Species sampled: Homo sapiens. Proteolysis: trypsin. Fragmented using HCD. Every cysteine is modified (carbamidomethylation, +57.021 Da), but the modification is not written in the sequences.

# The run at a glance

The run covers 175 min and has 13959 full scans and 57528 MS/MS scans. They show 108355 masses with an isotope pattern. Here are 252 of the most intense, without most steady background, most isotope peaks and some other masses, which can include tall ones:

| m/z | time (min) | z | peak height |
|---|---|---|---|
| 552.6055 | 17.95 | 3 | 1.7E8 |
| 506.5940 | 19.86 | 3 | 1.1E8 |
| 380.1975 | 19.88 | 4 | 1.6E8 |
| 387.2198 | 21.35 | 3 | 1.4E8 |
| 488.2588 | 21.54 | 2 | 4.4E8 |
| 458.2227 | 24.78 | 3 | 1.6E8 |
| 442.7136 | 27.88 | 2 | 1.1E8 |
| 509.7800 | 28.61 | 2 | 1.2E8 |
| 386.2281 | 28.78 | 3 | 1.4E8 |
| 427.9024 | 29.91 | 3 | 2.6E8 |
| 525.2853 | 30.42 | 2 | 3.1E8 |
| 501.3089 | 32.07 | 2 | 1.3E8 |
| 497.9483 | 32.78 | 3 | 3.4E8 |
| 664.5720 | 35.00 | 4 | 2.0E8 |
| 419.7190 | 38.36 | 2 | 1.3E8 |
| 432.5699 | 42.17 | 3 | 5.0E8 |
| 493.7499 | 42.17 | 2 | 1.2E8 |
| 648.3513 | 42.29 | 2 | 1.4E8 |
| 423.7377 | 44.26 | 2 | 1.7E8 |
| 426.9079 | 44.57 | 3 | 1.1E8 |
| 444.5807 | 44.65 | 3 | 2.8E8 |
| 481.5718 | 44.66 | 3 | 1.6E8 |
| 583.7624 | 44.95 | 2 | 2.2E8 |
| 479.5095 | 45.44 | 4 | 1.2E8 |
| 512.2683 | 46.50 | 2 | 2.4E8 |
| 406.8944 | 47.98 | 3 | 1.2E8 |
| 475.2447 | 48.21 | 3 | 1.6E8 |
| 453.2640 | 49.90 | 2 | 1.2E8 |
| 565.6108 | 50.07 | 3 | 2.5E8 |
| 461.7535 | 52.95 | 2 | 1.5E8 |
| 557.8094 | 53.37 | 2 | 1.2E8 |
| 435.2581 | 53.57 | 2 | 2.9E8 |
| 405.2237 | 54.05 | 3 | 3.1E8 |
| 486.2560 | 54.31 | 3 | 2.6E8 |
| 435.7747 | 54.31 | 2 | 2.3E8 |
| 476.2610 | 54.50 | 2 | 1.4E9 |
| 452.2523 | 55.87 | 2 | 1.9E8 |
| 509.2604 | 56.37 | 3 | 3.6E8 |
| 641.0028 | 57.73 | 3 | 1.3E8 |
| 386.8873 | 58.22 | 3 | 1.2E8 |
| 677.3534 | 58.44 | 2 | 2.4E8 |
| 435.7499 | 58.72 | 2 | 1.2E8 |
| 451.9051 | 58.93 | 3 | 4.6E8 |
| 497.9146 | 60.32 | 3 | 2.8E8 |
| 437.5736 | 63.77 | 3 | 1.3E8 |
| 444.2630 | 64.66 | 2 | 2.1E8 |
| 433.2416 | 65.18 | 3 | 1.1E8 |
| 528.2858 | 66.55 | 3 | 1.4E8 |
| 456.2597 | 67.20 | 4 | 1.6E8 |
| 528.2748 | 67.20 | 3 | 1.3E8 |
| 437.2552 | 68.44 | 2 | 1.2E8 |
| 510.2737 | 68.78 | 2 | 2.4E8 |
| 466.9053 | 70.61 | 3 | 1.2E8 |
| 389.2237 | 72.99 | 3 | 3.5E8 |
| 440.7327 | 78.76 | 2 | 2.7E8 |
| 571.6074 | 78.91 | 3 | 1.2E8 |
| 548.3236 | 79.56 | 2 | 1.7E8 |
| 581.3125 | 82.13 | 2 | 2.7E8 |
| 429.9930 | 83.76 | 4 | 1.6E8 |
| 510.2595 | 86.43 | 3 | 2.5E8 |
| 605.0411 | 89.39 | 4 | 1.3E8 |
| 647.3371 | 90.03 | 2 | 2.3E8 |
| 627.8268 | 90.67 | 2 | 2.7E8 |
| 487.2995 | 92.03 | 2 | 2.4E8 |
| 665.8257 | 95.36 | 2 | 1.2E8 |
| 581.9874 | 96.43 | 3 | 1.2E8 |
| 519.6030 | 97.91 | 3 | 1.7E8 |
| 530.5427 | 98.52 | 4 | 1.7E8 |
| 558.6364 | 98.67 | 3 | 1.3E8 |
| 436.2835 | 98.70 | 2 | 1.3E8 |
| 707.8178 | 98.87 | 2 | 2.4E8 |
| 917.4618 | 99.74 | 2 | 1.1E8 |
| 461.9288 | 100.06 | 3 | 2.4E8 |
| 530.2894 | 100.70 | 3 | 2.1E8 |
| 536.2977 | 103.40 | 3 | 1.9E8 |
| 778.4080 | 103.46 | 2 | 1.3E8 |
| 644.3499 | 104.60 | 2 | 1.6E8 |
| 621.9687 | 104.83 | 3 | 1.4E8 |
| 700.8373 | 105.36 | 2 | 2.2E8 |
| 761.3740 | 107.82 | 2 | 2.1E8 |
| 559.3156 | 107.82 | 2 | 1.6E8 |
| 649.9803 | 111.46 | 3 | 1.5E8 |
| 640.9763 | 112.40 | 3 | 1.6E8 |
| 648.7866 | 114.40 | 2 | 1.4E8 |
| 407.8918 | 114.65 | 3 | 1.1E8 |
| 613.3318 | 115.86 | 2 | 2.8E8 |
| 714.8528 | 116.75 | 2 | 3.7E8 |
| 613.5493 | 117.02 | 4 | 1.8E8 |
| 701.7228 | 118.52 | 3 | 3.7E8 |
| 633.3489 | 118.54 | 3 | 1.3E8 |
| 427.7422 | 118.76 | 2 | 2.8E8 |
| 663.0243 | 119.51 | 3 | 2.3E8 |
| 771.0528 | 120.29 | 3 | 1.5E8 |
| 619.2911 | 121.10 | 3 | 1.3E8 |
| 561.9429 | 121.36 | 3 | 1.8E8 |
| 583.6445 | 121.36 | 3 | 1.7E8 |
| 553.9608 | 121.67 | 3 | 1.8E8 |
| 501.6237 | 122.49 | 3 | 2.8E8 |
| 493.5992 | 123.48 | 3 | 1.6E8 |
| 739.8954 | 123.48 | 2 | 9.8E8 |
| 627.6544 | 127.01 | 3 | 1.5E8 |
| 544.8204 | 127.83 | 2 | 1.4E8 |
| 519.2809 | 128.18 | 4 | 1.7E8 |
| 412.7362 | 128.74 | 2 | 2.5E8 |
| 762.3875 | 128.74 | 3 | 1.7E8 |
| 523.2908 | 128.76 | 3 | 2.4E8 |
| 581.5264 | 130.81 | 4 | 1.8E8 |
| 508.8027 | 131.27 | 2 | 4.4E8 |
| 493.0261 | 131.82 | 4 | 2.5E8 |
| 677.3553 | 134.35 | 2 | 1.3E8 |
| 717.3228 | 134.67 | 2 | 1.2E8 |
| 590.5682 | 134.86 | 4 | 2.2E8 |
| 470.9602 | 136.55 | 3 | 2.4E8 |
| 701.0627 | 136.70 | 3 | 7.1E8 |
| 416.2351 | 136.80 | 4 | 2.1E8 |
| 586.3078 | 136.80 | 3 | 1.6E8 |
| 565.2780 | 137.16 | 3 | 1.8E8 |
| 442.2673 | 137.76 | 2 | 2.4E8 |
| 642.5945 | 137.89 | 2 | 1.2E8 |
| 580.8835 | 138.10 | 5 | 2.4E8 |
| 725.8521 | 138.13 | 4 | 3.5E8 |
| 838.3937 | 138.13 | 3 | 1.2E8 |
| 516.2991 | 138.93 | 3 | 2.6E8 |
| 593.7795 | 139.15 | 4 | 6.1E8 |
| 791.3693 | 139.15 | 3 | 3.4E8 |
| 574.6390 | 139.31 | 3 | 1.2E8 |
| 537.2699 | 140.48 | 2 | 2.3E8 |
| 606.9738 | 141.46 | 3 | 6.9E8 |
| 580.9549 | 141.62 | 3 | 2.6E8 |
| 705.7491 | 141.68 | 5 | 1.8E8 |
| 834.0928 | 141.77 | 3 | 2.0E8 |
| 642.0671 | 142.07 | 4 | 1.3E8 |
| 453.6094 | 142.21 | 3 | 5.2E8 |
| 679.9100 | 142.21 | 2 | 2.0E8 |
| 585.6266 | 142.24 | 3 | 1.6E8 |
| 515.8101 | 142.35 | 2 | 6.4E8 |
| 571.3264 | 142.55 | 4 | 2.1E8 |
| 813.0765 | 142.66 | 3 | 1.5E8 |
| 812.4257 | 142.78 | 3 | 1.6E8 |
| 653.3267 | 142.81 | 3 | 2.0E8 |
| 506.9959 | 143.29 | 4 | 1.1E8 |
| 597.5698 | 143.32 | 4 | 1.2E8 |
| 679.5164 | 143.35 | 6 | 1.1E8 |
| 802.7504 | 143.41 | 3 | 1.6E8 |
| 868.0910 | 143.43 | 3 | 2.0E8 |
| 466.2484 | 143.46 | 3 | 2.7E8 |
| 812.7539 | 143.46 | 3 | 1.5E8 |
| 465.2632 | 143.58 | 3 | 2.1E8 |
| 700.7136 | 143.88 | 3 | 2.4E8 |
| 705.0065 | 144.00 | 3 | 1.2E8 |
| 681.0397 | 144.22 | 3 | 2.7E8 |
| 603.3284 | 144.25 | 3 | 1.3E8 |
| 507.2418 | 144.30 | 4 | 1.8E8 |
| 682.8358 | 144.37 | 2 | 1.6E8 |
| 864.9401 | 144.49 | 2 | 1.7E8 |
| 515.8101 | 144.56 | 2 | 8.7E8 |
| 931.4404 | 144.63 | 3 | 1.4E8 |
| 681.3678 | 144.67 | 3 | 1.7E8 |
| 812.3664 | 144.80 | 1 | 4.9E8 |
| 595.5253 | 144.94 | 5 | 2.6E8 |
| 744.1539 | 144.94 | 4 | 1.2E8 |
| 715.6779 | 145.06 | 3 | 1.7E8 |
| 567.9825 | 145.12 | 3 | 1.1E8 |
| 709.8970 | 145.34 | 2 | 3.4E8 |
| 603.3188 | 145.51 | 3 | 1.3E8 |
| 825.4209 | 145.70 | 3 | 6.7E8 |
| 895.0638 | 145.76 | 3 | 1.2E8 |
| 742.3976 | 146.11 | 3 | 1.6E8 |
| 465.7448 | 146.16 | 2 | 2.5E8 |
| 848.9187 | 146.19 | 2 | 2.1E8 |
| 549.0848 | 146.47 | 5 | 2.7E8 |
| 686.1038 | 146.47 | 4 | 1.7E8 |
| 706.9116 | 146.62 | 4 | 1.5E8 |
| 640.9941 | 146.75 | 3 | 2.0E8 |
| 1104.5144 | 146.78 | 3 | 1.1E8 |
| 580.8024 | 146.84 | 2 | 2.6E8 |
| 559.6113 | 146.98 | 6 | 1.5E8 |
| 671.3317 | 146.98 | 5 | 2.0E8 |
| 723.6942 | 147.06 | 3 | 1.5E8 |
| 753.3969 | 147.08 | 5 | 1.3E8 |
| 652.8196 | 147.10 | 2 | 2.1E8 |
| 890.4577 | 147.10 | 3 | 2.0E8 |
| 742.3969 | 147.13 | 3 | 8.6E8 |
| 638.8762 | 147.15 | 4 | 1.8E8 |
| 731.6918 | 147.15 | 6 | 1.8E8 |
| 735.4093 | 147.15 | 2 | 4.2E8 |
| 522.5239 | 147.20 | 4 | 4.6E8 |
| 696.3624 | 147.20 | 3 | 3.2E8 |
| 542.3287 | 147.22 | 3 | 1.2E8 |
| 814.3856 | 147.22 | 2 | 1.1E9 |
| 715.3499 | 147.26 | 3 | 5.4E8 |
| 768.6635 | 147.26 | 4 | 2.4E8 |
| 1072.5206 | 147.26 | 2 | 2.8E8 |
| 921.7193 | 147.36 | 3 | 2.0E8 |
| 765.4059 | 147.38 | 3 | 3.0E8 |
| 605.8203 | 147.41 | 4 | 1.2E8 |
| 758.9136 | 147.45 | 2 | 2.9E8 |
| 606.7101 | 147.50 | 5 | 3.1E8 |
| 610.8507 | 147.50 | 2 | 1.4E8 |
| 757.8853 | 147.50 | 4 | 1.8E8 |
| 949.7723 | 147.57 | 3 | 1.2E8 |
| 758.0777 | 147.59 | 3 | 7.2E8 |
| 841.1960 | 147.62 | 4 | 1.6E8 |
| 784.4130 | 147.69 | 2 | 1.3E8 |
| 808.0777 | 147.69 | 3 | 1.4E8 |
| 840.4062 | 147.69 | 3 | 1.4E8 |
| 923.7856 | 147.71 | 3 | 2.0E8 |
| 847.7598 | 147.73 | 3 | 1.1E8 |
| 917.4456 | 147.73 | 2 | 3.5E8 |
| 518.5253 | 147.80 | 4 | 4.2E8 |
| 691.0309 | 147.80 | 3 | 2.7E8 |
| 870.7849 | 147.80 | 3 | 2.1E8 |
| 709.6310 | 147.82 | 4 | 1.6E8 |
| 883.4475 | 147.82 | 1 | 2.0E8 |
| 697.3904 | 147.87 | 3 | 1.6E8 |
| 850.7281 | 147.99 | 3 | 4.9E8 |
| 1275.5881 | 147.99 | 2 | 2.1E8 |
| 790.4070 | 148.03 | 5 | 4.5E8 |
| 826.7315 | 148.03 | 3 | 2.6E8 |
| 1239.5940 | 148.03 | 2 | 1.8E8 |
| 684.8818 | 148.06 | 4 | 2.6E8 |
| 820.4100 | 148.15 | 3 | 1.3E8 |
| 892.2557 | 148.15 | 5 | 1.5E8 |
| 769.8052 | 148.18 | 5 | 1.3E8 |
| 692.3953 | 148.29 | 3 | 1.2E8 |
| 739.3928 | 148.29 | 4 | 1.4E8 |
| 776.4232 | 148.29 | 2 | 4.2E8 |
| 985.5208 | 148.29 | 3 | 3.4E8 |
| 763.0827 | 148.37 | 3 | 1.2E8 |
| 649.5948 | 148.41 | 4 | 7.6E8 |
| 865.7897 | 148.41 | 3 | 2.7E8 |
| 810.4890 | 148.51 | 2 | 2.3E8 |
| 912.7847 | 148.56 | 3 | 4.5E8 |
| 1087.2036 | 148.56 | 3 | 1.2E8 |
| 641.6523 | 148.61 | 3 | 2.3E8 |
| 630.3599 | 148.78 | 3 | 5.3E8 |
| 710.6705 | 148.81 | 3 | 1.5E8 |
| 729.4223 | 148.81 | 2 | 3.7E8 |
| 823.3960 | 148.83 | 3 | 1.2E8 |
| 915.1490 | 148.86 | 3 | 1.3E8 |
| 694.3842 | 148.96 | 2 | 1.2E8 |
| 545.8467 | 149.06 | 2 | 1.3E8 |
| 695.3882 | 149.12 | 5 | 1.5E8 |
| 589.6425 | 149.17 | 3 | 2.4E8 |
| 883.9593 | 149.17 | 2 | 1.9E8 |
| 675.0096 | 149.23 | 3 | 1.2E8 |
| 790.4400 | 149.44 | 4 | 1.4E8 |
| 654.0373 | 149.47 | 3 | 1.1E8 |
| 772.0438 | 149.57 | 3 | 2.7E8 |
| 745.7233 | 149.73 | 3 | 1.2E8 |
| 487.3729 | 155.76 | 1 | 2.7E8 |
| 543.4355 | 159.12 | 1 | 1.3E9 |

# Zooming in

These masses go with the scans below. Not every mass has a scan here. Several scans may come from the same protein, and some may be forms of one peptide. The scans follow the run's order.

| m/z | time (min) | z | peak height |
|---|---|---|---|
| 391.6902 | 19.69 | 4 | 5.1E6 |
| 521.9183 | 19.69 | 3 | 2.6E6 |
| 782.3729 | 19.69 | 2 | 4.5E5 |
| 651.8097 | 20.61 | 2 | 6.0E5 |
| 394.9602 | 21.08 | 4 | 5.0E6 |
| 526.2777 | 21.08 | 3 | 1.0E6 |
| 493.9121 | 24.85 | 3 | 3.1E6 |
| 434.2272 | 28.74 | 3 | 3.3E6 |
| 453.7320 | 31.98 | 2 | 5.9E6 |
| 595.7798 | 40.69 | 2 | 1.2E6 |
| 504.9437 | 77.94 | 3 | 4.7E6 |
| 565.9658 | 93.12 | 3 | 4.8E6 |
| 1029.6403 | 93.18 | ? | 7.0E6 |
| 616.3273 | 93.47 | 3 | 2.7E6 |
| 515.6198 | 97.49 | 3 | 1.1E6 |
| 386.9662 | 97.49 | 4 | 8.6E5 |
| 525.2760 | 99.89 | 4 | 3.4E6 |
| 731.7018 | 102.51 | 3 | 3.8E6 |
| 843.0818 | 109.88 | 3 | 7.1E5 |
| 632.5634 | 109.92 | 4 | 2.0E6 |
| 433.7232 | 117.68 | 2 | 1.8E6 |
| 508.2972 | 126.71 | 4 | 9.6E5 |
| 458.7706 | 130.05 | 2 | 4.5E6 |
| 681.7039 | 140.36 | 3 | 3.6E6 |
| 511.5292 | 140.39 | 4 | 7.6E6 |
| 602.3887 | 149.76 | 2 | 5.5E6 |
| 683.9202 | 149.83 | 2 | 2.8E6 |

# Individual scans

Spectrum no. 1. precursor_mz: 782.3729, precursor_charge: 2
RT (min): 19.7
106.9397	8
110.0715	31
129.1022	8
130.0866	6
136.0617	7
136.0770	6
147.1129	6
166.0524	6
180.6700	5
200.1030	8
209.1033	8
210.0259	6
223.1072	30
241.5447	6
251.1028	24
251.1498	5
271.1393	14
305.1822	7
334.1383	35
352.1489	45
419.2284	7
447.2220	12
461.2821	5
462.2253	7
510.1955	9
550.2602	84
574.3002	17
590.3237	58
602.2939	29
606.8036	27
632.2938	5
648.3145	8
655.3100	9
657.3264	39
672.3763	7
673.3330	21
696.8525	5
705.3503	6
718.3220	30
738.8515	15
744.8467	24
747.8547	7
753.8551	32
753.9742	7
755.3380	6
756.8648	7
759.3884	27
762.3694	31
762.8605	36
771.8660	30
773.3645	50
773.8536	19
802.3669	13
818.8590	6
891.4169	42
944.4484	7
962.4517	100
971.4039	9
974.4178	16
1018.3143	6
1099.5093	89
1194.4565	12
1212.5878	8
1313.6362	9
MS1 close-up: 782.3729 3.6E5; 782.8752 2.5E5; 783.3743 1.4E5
Assigned peaks: y9 at 962.45; y10 at 1099.51; y10++ at 550.26; y5 at 590.32; p-H2O++ at 773.36; b3 at 352.15; y8 at 891.42; y12++ at 657.33; b3-H2O at 334.14; H immonium at 110.07; y7 at 762.37; a2 at 223.11; b5 at 602.29; y11++ at 606.80; b2 at 251.10; b6 at 673.33; p-NH3++ at 773.85; a5 at 574.30; b9 at 974.42; y13++ at 738.85; b7 at 802.37; b4-H2O at 447.22; b6-H2O at 655.31; y12 at 1313.64; y11 at 1212.59; y1-H2O at 129.10; y12-H2O++ at 648.31; HA internal at 209.10; y3 at 305.18; y9-H2O at 944.45; y6 at 705.35; y1-NH3 at 130.09; Y immonium at 136.08; y1 at 147.11; IH internal at 251.15; y4 at 461.28
Putative peptide: SYTIHAEGDERGTK [99%]
Source protein: Malonate--CoA ligase ACSF3, mitochondrial (ACSF3, Q4G176)

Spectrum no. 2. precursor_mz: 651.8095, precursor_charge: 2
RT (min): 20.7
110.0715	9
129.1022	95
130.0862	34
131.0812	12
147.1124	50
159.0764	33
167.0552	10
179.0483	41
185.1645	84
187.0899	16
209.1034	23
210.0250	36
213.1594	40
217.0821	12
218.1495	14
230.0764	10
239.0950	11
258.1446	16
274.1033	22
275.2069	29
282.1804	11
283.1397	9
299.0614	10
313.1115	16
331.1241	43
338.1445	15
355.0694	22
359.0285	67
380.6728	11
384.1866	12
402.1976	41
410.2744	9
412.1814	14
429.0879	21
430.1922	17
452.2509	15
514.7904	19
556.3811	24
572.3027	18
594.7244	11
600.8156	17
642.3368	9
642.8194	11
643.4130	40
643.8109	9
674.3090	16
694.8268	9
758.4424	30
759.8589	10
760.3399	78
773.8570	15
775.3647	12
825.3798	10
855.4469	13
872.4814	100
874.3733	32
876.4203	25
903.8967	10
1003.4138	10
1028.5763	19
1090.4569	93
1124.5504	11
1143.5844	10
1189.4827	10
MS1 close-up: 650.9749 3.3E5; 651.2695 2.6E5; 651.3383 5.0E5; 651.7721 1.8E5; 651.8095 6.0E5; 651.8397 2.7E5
Assigned peaks: y9 at 1090.46; a2 at 185.16; y6 at 760.34; SEN internal at 331.12; y1 at 179.05; b2 at 213.16; y7 at 874.37; VSEN internal at 430.19; SEN-H2O internal at 313.11; b3-H2O at 282.18; y6++ at 380.67
Putative peptide: IVSENPQREAC [99%]
Source protein: Malonate--CoA ligase ACSF3, mitochondrial (ACSF3, Q4G176)

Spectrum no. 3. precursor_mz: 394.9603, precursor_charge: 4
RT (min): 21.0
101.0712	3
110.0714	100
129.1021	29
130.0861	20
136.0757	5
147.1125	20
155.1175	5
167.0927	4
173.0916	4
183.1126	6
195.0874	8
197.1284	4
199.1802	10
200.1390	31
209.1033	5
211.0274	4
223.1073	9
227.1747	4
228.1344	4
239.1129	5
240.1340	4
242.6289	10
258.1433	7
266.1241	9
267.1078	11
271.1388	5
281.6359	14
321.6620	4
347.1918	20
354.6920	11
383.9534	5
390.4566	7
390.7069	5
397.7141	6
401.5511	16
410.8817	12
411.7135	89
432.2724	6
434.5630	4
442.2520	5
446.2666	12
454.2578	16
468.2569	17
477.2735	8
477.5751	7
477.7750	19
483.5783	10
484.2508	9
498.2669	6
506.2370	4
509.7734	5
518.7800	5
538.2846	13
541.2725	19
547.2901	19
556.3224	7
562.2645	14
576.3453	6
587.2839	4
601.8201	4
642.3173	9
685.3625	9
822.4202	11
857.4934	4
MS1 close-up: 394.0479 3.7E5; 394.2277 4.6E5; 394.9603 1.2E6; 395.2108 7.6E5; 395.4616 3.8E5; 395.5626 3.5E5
Assigned peaks: H immonium at 110.07; b7++ at 411.71; NL-CO internal at 200.14; y1-H2O at 129.10; y1-NH3 at 130.09; y3 at 347.19; y1 at 147.11; b10++ at 547.29; y5 at 541.27; b8++ at 468.26; b10-H2O++ at 538.28; b11+++ at 410.88; b7 at 822.42; b6++ at 354.69; b2 at 267.11; y4++ at 242.63; y4 at 484.25; y6 at 642.32; GHA internal at 266.12; GH internal at 195.09; y2-H2O at 258.14; b13+++ at 477.58; p-H2O++++ at 390.46; b9++ at 518.78; b9-H2O++ at 509.77; y5++ at 271.14; a2 at 239.11; p-NH3++++ at 390.71; HA internal at 209.10; GH-CO internal at 167.09; b12+++ at 434.56; NL internal at 228.13; y6++ at 321.66; TA internal at 173.09
Putative peptide: HELRTANLTGHAEK [99%]
Source protein: Ribosomal protein S6 kinase alpha-5 (RPS6KA5, O75582)

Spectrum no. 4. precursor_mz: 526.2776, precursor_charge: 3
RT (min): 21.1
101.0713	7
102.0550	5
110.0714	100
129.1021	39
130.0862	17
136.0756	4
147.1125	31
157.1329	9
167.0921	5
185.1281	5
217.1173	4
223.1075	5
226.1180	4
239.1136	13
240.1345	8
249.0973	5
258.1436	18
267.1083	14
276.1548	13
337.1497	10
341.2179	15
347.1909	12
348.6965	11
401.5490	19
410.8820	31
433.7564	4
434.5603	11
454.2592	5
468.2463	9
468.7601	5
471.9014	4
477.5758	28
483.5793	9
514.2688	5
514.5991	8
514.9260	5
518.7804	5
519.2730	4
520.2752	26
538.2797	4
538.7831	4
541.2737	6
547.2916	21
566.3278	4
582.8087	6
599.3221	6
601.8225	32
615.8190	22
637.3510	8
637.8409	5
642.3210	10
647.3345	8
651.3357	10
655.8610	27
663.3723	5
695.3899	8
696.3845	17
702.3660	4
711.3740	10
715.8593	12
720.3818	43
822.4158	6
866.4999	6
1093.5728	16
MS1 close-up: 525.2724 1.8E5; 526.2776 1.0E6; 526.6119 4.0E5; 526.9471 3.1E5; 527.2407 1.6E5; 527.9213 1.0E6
The same neutral mass as scan 3, at another charge and at about the same time. Shared peaks include that scan's b2, b7, b9++, b10++, y1, y3, y5 and y6.
Assigned peaks: H immonium at 110.07; y13++ at 720.38; y1-H2O at 129.10; y1 at 147.11; y12++ at 655.86; p-H2O+++ at 520.28; b11++ at 615.82; b10++ at 547.29; y2-H2O at 258.14; y1-NH3 at 130.09; b10 at 1093.57; b2 at 267.11; y2 at 276.15; a2 at 239.11; y3 at 347.19; b13++ at 715.86; y13-H2O++ at 711.37; y6 at 642.32; b12++ at 651.34; y5 at 541.27; b7 at 822.42; y11++ at 599.32; b9++ at 518.78; b2-H2O at 249.10; E immonium at 102.06; b10-NH3++ at 538.78; b10-H2O++ at 538.28; b4-NH3 at 519.27
Putative peptide: HELRTANLTGHAEK [99%]
Source protein: Ribosomal protein S6 kinase alpha-5 (RPS6KA5, O75582)

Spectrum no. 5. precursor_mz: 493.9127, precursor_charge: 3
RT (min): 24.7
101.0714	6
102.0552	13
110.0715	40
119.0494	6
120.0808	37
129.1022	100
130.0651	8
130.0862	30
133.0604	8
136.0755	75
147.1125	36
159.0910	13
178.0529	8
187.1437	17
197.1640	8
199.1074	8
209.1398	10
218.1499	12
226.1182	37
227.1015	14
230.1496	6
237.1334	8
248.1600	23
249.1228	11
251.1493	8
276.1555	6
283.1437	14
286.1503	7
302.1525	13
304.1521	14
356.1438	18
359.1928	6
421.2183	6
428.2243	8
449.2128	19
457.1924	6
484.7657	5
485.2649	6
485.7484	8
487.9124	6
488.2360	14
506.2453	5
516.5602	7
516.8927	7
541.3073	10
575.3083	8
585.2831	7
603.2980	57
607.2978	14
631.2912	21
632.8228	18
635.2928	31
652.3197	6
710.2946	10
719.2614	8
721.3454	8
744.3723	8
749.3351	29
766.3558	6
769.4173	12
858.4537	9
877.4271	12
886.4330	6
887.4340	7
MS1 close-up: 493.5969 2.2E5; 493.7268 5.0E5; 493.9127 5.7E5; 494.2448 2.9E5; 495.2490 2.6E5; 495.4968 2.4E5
Assigned peaks: y1-H2O at 129.10; Y immonium at 136.08; y5 at 603.30; y1 at 147.11; b4 at 635.29; y1-NH3 at 130.09; b5 at 749.34; y2 at 248.16; b3 at 449.21; PEE internal at 356.14; p-NH3+++ at 488.24; a4 at 607.30; y5++ at 302.15; E immonium at 102.06; W immonium at 159.09; b6 at 877.43; a5 at 721.35; y5-H2O at 585.28; b2 at 286.15; y3-H2O at 359.19; PEET internal at 457.19; y2-H2O at 230.15; p-H2O+++ at 487.91; a3 at 421.22; y4 at 506.25
Putative peptide: REYWNKPEETK [99%]
Source protein: Malonate--CoA ligase ACSF3, mitochondrial (ACSF3, Q4G176)

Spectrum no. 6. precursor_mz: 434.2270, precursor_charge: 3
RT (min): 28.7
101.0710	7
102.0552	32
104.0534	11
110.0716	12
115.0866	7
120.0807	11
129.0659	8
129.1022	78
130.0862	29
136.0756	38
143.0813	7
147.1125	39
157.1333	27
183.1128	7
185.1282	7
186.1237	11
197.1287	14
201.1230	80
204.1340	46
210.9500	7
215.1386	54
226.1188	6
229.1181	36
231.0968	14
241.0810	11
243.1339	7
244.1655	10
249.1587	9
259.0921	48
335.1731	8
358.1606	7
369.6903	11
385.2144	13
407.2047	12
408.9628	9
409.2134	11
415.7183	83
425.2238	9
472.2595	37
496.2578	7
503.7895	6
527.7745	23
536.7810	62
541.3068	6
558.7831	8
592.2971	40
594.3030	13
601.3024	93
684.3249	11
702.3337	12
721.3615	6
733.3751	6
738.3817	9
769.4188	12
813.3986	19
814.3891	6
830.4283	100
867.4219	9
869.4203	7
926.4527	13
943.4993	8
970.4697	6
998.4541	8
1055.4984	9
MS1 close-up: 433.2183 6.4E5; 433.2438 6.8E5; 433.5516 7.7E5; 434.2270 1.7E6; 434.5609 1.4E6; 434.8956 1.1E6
Assigned peaks: y7 at 830.43; y10++ at 601.30; y7++ at 415.72; a2 at 201.12; y1-H2O at 129.10; y9++ at 536.78; EI-CO internal at 215.14; EE internal at 259.09; y2 at 204.13; y10-H2O++ at 592.30; y1 at 147.11; y8++ at 472.26; b2 at 229.12; E immonium at 102.06; y1-NH3 at 130.09; y9-H2O++ at 527.77; y7-NH3 at 813.40; EE-CO internal at 231.10; y7-NH3++ at 407.20; y2-H2O at 186.12; PRNQMG internal at 684.32; EE-H2O internal at 241.08; M immonium at 104.05; y3 at 335.17; b3 at 358.16; PRNQ internal at 496.26; EI internal at 243.13; Q immonium at 101.07; y6 at 733.38
Putative peptide: VEEIPRNQMGK [99%]
Source protein: Malonate--CoA ligase ACSF3, mitochondrial (ACSF3, Q4G176)

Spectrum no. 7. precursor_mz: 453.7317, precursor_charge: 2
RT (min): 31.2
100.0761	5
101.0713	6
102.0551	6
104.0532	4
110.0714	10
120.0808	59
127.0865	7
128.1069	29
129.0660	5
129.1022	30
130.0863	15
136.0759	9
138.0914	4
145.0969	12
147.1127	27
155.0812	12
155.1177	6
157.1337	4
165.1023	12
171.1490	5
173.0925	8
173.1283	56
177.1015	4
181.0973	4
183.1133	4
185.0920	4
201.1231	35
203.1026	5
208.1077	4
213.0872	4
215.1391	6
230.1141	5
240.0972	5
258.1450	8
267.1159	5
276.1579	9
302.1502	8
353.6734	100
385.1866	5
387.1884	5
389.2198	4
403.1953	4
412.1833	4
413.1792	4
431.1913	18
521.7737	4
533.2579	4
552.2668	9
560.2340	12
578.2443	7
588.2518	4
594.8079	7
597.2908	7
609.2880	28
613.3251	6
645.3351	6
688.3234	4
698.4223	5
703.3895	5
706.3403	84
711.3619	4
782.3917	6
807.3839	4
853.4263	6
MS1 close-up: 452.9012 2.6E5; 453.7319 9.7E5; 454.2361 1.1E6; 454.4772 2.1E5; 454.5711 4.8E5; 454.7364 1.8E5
Assigned peaks: y6++ at 353.67; y6 at 706.34; F immonium at 120.08; a2 at 173.13; b2 at 201.12; y1-H2O at 129.10; y5 at 609.29; y1 at 147.11; PGFE internal at 431.19; y1-NH3 at 130.09; PG internal at 155.08; PGFEE internal at 560.23; y2 at 276.16; y4 at 552.27; PGF internal at 302.15; y2-H2O at 258.15; PG-CO internal at 127.09; E immonium at 102.06; y3-H2O at 387.19; y7 at 807.38; b2-H2O at 183.11; TPGF internal at 403.20; y6-H2O at 688.32
Putative peptide: VTPGFEEK [99%]
Source protein: Malonate--CoA ligase ACSF3, mitochondrial (ACSF3, Q4G176)

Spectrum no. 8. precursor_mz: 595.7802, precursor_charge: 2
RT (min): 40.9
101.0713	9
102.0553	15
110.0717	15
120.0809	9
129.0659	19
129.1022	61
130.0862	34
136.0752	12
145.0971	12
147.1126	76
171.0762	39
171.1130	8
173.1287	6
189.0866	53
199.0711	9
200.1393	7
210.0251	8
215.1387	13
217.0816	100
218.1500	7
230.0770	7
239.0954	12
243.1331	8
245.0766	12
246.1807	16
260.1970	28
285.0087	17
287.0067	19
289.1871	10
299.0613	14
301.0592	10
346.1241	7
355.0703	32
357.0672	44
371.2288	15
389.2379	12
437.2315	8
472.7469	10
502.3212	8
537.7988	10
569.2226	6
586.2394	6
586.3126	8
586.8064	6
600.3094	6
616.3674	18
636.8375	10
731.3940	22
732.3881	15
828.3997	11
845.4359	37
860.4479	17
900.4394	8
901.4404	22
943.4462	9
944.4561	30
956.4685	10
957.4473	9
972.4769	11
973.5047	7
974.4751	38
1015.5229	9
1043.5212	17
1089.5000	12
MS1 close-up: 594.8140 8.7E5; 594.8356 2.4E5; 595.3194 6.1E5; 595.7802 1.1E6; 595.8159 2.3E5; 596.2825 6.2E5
Assigned peaks: b2 at 217.08; y1 at 147.11; y1-H2O at 129.10; a2 at 189.09; y8 at 974.48; y7 at 845.44; y1-NH3 at 130.09; y2 at 260.20; y6 at 731.39; y5 at 616.37; y3-H2O at 371.23; E immonium at 102.06; LE-CO internal at 215.14; y9 at 1089.50; DE internal at 245.08; y3 at 389.24; y7-NH3 at 828.40; y8-H2O at 956.47; y8-NH3 at 957.45; b2-H2O at 199.07; y4 at 502.32; LE internal at 243.13; ND internal at 230.08; b3 at 346.12
Putative peptide: TDENDNLEIK [99%]
Source protein: Ribosomal protein S6 kinase alpha-5 (RPS6KA5, O75582)

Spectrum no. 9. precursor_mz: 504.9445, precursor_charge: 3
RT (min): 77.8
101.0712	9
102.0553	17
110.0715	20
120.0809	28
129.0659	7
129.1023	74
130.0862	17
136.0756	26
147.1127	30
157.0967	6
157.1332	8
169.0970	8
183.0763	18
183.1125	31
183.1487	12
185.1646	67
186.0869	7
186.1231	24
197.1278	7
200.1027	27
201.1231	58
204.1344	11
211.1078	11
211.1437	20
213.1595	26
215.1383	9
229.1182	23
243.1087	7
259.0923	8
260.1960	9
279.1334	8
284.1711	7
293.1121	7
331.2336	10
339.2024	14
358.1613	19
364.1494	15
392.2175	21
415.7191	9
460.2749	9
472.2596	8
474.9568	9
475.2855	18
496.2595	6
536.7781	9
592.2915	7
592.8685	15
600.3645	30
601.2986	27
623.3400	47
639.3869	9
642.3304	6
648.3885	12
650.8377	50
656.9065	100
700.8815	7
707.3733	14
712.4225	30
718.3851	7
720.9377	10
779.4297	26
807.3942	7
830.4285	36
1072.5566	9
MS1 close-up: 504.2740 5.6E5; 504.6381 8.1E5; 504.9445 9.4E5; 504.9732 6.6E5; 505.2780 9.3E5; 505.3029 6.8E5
Against scan 6, the neutral mass is about 212.15 Da heavier. Recurring here: that scan's y1, y2, y7, y7++, y8++, y9++ and y10++.
Assigned peaks: y1-H2O at 129.10; a2 at 185.16; y11++ at 650.84; y7 at 830.43; y1 at 147.11; y10++ at 601.30; b2 at 213.16; y2-H2O at 186.12; VEE internal at 358.16; y1-NH3 at 130.09; E immonium at 102.06; y12++ at 707.37; y2 at 204.13; Q immonium at 101.07; y9 at 1072.56; y7++ at 415.72; y9++ at 536.78; y8++ at 472.26; y10-H2O++ at 592.29; PRNQ internal at 496.26; y11-NH3++ at 642.33
Putative peptide: VLVEEIPRNQMGK [99%]
Source protein: Malonate--CoA ligase ACSF3, mitochondrial (ACSF3, Q4G176)

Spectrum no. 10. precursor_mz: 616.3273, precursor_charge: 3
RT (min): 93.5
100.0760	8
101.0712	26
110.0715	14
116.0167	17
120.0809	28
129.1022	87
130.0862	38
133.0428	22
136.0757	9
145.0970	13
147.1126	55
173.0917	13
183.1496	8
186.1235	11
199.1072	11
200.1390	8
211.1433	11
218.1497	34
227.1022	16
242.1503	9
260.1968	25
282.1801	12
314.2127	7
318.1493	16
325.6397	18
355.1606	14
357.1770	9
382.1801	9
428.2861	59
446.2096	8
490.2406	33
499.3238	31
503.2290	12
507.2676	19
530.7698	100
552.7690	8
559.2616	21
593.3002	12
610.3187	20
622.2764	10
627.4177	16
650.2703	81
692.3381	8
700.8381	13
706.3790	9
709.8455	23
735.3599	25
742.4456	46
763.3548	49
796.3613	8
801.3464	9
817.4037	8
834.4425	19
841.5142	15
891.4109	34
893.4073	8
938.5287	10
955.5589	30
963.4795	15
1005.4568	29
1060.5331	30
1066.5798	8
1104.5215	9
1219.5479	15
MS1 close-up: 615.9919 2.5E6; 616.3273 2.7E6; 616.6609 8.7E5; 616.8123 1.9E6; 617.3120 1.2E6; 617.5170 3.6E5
Assigned peaks: y1-H2O at 129.10; b5 at 650.27; y4 at 428.29; y1 at 147.11; b6 at 763.35; y7 at 742.45; y1-NH3 at 130.09; b7 at 891.41; y2 at 218.15; b4 at 490.24; y5 at 499.32; y9 at 955.56; b8 at 1005.46; F immonium at 120.08; Q immonium at 101.07; a6 at 735.36; b12++ at 709.85; C(cam) immonium at 133.04; p-NH3+++ at 610.32; b5++ at 325.64; y6 at 627.42; y8 at 841.51; b10 at 1219.55; b12-H2O++ at 700.84; b8++ at 503.23; APL internal at 282.18; PL internal at 211.14; y9-NH3 at 938.53; a5 at 622.28; b6++ at 382.18; b9 at 1104.52; LQ internal at 242.15; y2-H2O at 200.14; b9++ at 552.77; y10-NH3 at 1066.58; PL-CO internal at 183.15; b7++ at 446.21; y6++ at 314.21
Putative peptide: REGFCLQNVDKAPLAK at M+1 [99%]
Source protein: Ribosomal protein S6 kinase alpha-5 (RPS6KA5, O75582)

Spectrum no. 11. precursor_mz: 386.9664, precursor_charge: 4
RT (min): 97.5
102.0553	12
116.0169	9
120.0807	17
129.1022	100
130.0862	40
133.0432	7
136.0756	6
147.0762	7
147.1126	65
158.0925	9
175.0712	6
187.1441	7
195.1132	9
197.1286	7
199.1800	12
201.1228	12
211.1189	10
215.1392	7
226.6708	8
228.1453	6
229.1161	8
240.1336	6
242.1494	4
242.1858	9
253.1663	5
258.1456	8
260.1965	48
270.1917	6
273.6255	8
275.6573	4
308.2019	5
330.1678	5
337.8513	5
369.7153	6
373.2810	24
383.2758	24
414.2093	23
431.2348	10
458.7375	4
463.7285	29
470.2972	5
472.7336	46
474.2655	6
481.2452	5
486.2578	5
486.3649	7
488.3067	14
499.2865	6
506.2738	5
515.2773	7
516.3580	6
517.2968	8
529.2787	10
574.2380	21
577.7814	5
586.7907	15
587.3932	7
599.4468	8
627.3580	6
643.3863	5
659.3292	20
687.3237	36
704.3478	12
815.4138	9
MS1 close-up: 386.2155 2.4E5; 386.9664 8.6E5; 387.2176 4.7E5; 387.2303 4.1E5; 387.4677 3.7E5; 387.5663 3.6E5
Assigned peaks: y1-H2O at 129.10; y1 at 147.11; y2 at 260.20; b8++ at 472.73; y1-NH3 at 130.09; b6 at 687.32; b8-H2O++ at 463.73; y3 at 373.28; b4 at 414.21; b5 at 574.24; a6 at 659.33; b10++ at 586.79; y4 at 488.31; ID-CO internal at 201.12; E immonium at 102.06; b2-NH3 at 211.12; b9++ at 529.28; y2-H2O at 242.19; b7 at 815.41; ID internal at 229.12; KE internal at 258.15; C(cam) immonium at 133.04; y3++ at 187.14; b2 at 228.15; KE-H2O internal at 240.13; y4-H2O at 470.30; b10-H2O++ at 577.78; KEID internal at 486.26
Putative peptide: ARADCIKEIDLLK [99%]
Source protein: Serine/threonine-protein kinase Nek7 (NEK7, Q8TDX7)

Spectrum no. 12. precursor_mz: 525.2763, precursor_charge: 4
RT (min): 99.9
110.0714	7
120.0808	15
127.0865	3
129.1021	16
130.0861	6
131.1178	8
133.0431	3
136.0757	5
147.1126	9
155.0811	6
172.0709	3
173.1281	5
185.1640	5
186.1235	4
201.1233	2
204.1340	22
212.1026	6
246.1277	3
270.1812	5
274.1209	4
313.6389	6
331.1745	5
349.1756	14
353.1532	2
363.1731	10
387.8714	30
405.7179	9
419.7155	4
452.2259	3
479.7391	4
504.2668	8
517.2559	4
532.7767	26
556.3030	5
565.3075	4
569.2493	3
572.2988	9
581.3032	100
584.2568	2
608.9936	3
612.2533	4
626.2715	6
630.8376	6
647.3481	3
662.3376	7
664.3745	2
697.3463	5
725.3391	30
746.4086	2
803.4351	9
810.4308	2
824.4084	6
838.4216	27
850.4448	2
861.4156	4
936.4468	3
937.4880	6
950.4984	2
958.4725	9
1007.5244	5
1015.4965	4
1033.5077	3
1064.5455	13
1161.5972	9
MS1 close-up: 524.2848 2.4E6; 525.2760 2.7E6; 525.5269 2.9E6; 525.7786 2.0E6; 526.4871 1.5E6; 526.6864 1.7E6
Assigned peaks: y12++ at 581.30; y12+++ at 387.87; b7 at 725.34; b8 at 838.42; y11++ at 532.78; y2 at 204.13; y1-H2O at 129.10; F immonium at 120.08; y11 at 1064.55; b7++ at 363.17; y12 at 1161.60; y12-H2O++ at 572.30; y1 at 147.11; y8 at 803.44; y10++ at 504.27; y20+++ at 662.34; H immonium at 110.07; PGG internal at 212.10; PG internal at 155.08; b9 at 937.49; b6 at 626.27; y13++ at 630.84; y1-NH3 at 130.09; b6++ at 313.64; y10 at 1007.52; y17+++ at 556.30; a7 at 697.35; GVL internal at 270.18; b2 at 274.12; y2-H2O at 186.12; b8++ at 419.72; b5 at 569.25; C(cam) immonium at 133.04; y19+++ at 608.99; PG-CO internal at 127.09; y5++ at 246.13; y6 at 647.35; SAHG internal at 353.15; a8 at 810.43; y7 at 746.41; y9 at 950.50
Putative peptide: LCSAHGVLVPGGFGVRGTEGK [99%]
Source protein: CTP synthase 1 (CTPS1, P17812)

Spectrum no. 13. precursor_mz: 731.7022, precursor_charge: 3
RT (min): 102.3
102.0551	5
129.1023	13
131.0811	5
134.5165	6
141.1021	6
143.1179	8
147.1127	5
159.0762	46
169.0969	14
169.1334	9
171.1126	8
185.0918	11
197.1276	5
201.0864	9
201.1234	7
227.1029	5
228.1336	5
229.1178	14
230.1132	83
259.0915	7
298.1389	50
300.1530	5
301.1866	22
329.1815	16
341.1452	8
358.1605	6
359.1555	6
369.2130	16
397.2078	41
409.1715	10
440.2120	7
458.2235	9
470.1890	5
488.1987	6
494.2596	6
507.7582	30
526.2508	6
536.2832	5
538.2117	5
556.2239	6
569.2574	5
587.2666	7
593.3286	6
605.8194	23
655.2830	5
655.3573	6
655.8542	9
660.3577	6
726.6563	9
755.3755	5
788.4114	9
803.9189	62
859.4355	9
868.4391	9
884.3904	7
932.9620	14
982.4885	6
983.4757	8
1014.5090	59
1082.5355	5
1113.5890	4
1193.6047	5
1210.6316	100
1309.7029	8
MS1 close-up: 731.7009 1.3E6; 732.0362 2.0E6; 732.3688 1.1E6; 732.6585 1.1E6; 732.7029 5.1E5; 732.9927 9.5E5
Assigned peaks: y10 at 1210.63; b3 at 230.11; y14++ at 803.92; y8 at 1014.51; EPA internal at 298.14; b2 at 159.08; PAEV internal at 397.21; y8++ at 507.76; y10++ at 605.82; a4 at 301.19; b4 at 329.18; VE internal at 229.12; PA internal at 169.10; y16++ at 932.96; y1-H2O at 129.10; y15-H2O++ at 859.44; b5 at 458.22; y6 at 788.41; y15++ at 868.44; AE internal at 201.09; VP-CO internal at 169.13; y11++ 13C at 655.85; y11 at 1309.70; AV internal at 171.11; b10 at 983.48; AV-CO internal at 143.12; b5-H2O at 440.21; b6 at 587.27; EE internal at 259.09; b9 at 884.39; VE-CO internal at 201.12; y17++ at 982.49; y11++ at 655.36; PAEVPV internal at 593.33; y5 at 660.36; VEE internal at 358.16; PAEVP internal at 494.26; PA-CO internal at 141.10; b6-H2O at 569.26; y1 at 147.11; AVE internal at 300.15; VP internal at 197.13; E immonium at 102.06; GAV internal at 228.13; y2++ at 131.08; y10-NH3 at 1193.60; EP internal at 227.10
Putative peptide: TGAVEEPAEVPVPEQGWRNK [99%]
Source protein: Malonate--CoA ligase ACSF3, mitochondrial (ACSF3, Q4G176)

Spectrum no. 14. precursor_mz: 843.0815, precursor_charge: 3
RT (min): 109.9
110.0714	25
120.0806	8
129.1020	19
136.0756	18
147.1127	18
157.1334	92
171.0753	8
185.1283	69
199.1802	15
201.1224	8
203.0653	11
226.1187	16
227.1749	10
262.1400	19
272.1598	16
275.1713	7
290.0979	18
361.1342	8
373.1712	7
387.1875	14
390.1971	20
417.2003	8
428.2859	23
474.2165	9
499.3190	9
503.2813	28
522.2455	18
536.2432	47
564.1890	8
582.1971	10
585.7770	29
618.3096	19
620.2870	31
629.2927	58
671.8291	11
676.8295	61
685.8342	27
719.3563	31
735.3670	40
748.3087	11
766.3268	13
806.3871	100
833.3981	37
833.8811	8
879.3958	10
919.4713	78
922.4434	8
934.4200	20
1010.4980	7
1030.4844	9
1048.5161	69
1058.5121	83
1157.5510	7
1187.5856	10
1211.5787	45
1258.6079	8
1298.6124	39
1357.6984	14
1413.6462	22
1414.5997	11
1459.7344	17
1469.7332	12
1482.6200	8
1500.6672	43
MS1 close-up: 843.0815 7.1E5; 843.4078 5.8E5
Assigned peaks: y10 at 1058.51; b11-H2O++ at 676.83; b10++ at 629.29; b8++ at 536.24; b12++ at 735.37; y8 at 833.40; b10-H2O++ at 620.29; b9++ at 585.78; b11++ at 685.83; H immonium at 110.07; b7 at 934.42; y1-H2O at 129.10; y1 at 147.11; y3-NH3 at 387.19; y13 at 1357.70; b12 at 1469.73; y8++ at 417.20; F immonium at 120.08; y2 at 275.17; PSST internal at 373.17
Putative peptide: RENFCNIHVSLVPQPSSTGEQK [90%]
Source protein: CTP synthase 1 (CTPS1, P17812)
Likely co-fragmented peptide: ALSDSYELSTDLQDK, charge 2, m/z 842.90; its peaks: b2 at 185.13; y2 at 262.14; b3 at 272.16; y3 at 390.20; b5 at 474.22; y4 at 503.28; y5 at 618.31; y6 at 719.36; b7 at 766.33; y7 at 806.39; y8 at 919.47; y9 at 1048.52; y10 at 1211.58; y11 at 1298.61; y12 at 1413.65; y13 at 1500.67

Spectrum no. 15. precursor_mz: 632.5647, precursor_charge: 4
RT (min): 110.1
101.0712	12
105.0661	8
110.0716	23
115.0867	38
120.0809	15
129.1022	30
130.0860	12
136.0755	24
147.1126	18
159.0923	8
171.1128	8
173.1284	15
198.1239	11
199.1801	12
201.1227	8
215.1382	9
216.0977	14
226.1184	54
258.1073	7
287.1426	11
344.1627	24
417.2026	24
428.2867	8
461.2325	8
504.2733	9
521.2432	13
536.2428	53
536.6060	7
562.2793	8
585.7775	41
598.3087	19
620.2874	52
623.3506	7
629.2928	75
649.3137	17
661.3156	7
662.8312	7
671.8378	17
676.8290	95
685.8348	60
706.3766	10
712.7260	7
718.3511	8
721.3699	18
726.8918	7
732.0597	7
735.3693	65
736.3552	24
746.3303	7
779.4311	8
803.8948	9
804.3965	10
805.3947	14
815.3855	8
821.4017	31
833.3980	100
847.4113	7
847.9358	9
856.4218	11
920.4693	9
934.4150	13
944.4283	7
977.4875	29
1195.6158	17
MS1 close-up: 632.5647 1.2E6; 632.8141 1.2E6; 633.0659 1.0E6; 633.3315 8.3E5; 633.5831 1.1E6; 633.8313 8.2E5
Same neutral mass as scan 14, at another charge and at about the same time. The peaks in common include scan 14's b8++, b9++, b10++, b11++, b12++, y1, y8 and y8++.
Assigned peaks: y8 at 833.40; b11-H2O++ at 676.83; b10++ at 629.29; b12++ at 735.37; b11++ at 685.83; PQ internal at 226.12; b8++ at 536.24; b10-H2O++ at 620.29; b9++ at 585.78; y1-H2O at 129.10; y8++ at 417.20; H immonium at 110.07; y1 at 147.11; y6 at 649.31; SL-CO internal at 173.13; F immonium at 120.08; y10-NH3++ at 521.24; b7 at 934.42; y1-NH3 at 130.09; Q immonium at 101.07; PQ-CO internal at 198.12; y5 at 562.28; y4 at 461.23; y8-H2O at 815.39; SL internal at 201.12; y9-NH3 at 944.43; EQ internal at 258.11
Putative peptide: RENFCNIHVSLVPQPSSTGEQK [99%]
Source protein: CTP synthase 1 (CTPS1, P17812)

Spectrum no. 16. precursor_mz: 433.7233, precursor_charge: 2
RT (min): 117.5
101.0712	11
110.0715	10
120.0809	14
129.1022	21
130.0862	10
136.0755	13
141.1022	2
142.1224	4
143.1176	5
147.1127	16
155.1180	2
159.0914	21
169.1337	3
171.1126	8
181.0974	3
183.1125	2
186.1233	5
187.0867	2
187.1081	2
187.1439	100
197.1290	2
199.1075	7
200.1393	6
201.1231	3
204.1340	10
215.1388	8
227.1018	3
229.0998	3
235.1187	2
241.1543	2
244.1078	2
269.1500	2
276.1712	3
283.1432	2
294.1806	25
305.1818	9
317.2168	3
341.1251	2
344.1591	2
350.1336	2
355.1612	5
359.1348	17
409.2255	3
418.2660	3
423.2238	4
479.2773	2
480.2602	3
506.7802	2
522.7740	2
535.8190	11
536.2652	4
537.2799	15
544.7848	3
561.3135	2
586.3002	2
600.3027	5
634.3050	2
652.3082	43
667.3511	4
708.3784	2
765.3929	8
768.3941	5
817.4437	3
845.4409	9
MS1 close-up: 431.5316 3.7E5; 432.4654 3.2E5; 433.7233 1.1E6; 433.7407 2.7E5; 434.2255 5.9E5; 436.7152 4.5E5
Assigned peaks: a2 at 187.14; y5 at 652.31; y2 at 294.18; y1-H2O at 129.10; W immonium at 159.09; DGW internal at 359.13; y1 at 147.11; y4 at 537.28; F immonium at 120.08; y1-NH3 at 130.09; b2 at 215.14; y6 at 765.39; y2-H2O at 276.17; y3 at 480.26; GW internal at 244.11; b2-H2O at 197.13
Putative peptide: TLDGWFK [99%]
Source protein: Malonate--CoA ligase ACSF3, mitochondrial (ACSF3, Q4G176)

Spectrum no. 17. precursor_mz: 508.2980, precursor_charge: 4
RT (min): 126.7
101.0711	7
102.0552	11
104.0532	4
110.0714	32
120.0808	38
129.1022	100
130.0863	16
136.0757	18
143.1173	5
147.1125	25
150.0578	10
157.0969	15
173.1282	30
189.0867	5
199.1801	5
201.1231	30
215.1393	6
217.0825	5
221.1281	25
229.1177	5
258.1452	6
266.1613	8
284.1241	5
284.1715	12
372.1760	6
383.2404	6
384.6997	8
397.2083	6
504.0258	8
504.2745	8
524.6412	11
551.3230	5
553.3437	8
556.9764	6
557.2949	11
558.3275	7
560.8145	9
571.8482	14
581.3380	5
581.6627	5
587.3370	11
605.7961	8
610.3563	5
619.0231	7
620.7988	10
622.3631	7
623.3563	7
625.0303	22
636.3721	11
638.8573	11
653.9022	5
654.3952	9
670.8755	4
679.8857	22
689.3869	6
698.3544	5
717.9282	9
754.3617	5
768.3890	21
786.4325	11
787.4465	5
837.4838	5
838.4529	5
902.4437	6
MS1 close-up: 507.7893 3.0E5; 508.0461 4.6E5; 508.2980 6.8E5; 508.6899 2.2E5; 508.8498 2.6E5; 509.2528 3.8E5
Assigned peaks: a2 at 129.10; H immonium at 110.07; LS-CO internal at 173.13; LS internal at 201.12; y1 at 147.11; y17+++ at 625.03; b13-NH3++ at 679.89; y1-NH3 at 130.09; b2 at 157.10; y2 at 284.17; y14+++ at 524.64; y16+++ at 587.34; b12++ at 638.86; y6 at 654.40; y13++ at 717.93; y2-H2O at 266.16; y5 at 553.34; y15+++ at 558.33; Q immonium at 101.07; y3 at 383.24; VTG internal at 258.15; ST internal at 189.09; y12++ at 653.90
Putative peptide: GVLSTHQNIRAVVTGLVHK at M+1 [99%]
Source protein: Malonate--CoA ligase ACSF3, mitochondrial (ACSF3, Q4G176)

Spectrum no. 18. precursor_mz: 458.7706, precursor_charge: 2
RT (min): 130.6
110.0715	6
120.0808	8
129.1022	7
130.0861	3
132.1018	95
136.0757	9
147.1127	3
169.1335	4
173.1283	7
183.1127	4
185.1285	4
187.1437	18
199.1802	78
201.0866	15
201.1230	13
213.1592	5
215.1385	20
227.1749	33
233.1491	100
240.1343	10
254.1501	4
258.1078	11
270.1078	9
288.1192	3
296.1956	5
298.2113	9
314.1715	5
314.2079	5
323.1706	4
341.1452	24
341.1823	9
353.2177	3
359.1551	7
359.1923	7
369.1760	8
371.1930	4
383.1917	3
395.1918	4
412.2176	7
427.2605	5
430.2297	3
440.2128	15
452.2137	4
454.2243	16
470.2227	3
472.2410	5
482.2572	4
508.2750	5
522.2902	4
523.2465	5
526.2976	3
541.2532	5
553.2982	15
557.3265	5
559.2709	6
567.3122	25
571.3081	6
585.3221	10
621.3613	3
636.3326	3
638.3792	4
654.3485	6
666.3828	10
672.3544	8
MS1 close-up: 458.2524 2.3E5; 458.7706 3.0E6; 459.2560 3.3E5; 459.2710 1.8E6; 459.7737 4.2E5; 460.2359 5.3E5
Assigned peaks: y2 at 233.15; b6-H2O at 567.31; y2-H2O at 215.14; b5-H2O at 454.22; b7-H2O at 666.38; b6 at 585.32; b5 at 472.24; a6 at 557.33; y3-H2O at 314.21
Putative peptide: SSLPSLVLT [55%]; or something unlisted [45%]
Source protein: Isoform 2 of NADH dehydrogenase [ubiquinone] 1 beta subcomplex subunit 10 (NDUFB10, O96000-2), if the peptide is right

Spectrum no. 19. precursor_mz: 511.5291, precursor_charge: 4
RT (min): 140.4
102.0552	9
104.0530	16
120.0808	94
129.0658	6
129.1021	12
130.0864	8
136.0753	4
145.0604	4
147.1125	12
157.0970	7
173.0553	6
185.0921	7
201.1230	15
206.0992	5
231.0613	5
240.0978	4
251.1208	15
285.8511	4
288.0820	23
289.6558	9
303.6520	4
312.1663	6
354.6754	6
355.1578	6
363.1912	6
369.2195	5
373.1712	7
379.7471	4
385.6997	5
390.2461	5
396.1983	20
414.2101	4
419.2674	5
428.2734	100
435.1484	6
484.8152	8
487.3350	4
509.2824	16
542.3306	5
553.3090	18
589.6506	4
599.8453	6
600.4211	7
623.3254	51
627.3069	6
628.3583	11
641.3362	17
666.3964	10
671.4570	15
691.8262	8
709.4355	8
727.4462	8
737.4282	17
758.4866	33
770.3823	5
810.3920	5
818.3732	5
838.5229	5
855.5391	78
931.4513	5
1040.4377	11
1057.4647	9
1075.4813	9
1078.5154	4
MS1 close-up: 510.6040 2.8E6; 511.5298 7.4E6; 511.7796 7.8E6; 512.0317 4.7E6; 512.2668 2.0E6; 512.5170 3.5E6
Assigned peaks: y8++ at 428.27; F immonium at 120.08; y8 at 855.54; b5-H2O at 623.33; y7 at 758.49; GDD internal at 288.08; b3-H2O at 396.20; b5 at 641.34; b4-H2O at 509.28; y6 at 671.46; y2-NH3 at 201.12; y1 at 147.11; y1-H2O at 129.10; y12++ at 628.36; a1 at 102.06; b9-H2O at 1057.46; b9 at 1075.48; y1-NH3 at 130.09; y9++ at 484.82; y5 at 600.42; PS-CO internal at 157.10; PS internal at 185.09; GD internal at 173.06; y11++ at 599.85; FGDD internal at 435.15; b5-H2O++ at 312.17; y10++ at 542.33; b6-H2O++ at 385.70; y8-NH3 at 838.52; DD internal at 231.06; y8-H2O++ at 419.27; GD-CO internal at 145.06; y8+++ at 285.85; y4 at 487.34; b2-H2O at 240.10; y7++ at 379.75; b3 at 414.21
Putative peptide: EQRLNFGDDIPSALRIAK [99%]
Source protein: E3 ubiquitin-protein ligase CHIP (STUB1, Q9UNE7)

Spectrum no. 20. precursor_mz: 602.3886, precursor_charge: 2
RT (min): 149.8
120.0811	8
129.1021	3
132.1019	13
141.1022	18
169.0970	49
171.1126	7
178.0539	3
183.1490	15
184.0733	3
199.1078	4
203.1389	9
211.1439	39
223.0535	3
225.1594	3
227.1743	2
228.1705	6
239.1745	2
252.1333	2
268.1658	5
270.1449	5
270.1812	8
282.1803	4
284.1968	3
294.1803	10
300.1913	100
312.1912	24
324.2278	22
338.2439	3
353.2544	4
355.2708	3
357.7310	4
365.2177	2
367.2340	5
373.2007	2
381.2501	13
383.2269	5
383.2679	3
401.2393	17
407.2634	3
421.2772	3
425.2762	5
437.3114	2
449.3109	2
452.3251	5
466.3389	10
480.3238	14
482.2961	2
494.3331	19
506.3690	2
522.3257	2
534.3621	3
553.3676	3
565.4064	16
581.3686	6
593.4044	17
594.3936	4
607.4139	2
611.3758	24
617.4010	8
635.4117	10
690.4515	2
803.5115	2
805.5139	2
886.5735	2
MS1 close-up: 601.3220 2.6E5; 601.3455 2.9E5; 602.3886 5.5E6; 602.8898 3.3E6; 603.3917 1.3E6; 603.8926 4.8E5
Assigned peaks: y3 at 300.19; PLT internal at 312.19; y6 at 611.38; PLL internal at 324.23; b6 at 593.40; y4 at 401.24; a6 at 565.41; y1 at 132.10; PLLPLT internal at 635.41; PLT-H2O internal at 294.18; y2 at 203.14; b3 at 270.18; b2 at 171.11; TPA internal at 270.14; b4 at 367.23; y4-H2O at 383.23; LPLT internal at 425.28; y3-H2O at 282.18; PLLPL internal at 534.36; b7 at 690.45; TPA-H2O internal at 252.13; b9-H2O at 886.57; LLPL internal at 437.31
Putative peptide: LGVPLLPLTPAI [99%]
Source protein: Malonate--CoA ligase ACSF3, mitochondrial (ACSF3, Q4G176)

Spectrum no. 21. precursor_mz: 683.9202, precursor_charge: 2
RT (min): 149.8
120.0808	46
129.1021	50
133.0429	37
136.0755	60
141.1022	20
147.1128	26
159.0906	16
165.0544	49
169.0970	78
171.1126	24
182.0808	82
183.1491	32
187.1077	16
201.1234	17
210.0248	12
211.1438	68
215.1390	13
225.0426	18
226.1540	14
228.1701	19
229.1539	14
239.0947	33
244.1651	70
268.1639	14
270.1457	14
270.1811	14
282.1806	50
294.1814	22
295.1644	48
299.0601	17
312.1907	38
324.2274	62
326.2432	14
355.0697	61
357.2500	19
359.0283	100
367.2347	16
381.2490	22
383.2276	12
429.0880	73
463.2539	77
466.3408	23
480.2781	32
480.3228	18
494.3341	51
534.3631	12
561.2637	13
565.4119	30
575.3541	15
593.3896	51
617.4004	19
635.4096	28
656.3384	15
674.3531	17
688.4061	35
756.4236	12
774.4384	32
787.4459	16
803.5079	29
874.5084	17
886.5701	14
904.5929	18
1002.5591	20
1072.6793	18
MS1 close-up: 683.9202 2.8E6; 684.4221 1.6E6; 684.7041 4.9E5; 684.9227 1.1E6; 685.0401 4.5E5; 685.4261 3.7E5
Compared with scan 20, the neutral mass is about 163.06 Da heavier. The peaks in common include that scan's b2, b3 and b4. Shifted by that mass: that scan's y1 to 295.16 (y2 here), y3 to 463.25 (y4 here), y6 to 774.44 (y7 here).
Assigned peaks: y1 at 182.08; y4 at 463.25; PLL internal at 324.23; Y immonium at 136.08; PAI internal at 282.18; y2 at 295.16; PLT internal at 312.19; y7 at 774.44; PLTPA internal at 480.28; PLLPLT internal at 635.41; b2 at 171.11; PLT-H2O internal at 294.18; b5 at 480.32; b9 at 904.59; b11 at 1072.68; b4 at 367.23; TPA internal at 270.15; b3 at 270.18; b9-H2O at 886.57; LTPA internal at 383.23; y7-H2O at 756.42; PLLPL internal at 534.36
Putative peptide: LGVPLLPLTPAIY [99%]
Source protein: Malonate--CoA ligase ACSF3, mitochondrial (ACSF3, Q4G176)

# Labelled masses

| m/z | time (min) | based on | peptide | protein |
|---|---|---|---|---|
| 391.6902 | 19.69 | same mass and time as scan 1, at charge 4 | SYTIHAEGDERGTK | ACSF3 |
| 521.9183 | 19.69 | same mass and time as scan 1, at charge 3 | SYTIHAEGDERGTK | ACSF3 |
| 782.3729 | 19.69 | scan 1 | SYTIHAEGDERGTK | ACSF3 |
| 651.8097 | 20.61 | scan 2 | IVSENPQREAC | ACSF3 |
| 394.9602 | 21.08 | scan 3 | HELRTANLTGHAEK | RPS6KA5 |
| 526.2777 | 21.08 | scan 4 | HELRTANLTGHAEK | RPS6KA5 |
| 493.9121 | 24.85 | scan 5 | REYWNKPEETK | ACSF3 |
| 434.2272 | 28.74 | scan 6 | VEEIPRNQMGK | ACSF3 |
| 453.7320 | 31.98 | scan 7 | VTPGFEEK | ACSF3 |
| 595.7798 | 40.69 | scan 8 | TDENDNLEIK | RPS6KA5 |
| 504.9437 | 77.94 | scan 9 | VLVEEIPRNQMGK | ACSF3 |
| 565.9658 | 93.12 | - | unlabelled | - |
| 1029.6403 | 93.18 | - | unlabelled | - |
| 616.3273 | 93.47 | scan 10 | REGFCLQNVDKAPLAK at M+1 | RPS6KA5 |
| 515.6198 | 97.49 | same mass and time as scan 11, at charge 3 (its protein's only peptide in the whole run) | ARADCIKEIDLLK | NEK7 (rests on one peptide) |
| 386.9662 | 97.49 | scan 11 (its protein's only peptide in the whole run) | ARADCIKEIDLLK | NEK7 (rests on one peptide) |
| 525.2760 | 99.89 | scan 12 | LCSAHGVLVPGGFGVRGTEGK | CTPS1 |
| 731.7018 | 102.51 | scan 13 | TGAVEEPAEVPVPEQGWRNK | ACSF3 |
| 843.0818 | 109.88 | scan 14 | RENFCNIHVSLVPQPSSTGEQK | CTPS1 |
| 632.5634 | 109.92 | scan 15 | RENFCNIHVSLVPQPSSTGEQK | CTPS1 |
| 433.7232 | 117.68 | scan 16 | TLDGWFK | ACSF3 |
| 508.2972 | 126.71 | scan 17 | GVLSTHQNIRAVVTGLVHK at M+1 | ACSF3 |
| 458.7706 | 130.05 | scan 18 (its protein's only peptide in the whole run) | SSLPSLVLT (uncertain) | NDUFB10, if the peptide is right (rests on one peptide) |
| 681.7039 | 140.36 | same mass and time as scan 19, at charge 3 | EQRLNFGDDIPSALRIAK | STUB1 |
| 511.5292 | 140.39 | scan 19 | EQRLNFGDDIPSALRIAK | STUB1 |
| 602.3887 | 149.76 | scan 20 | LGVPLLPLTPAI | ACSF3 |
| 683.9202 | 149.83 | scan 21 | LGVPLLPLTPAIY | ACSF3 |

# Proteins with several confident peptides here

- Scans 1, 2, 5, 6, 7, 9, 13, 16, 17, 20 and 21: 11 peptides of Malonate--CoA ligase ACSF3, mitochondrial (ACSF3, Q4G176). These scans cover residues 163-195, 211-229, 389-421, 434-444, 448-454 and 551-563 of its 576 residues.
- Scans 3, 4, 8 and 10: 3 peptides of Ribosomal protein S6 kinase alpha-5 (RPS6KA5, O75582). These scans cover residues 30-43, 553-562 and 727-742 of its 802 residues.
- Scans 12, 14 and 15: 2 peptides of CTP synthase 1 (CTPS1, P17812). These scans cover residues 172-193 and 361-381 of its 591 residues.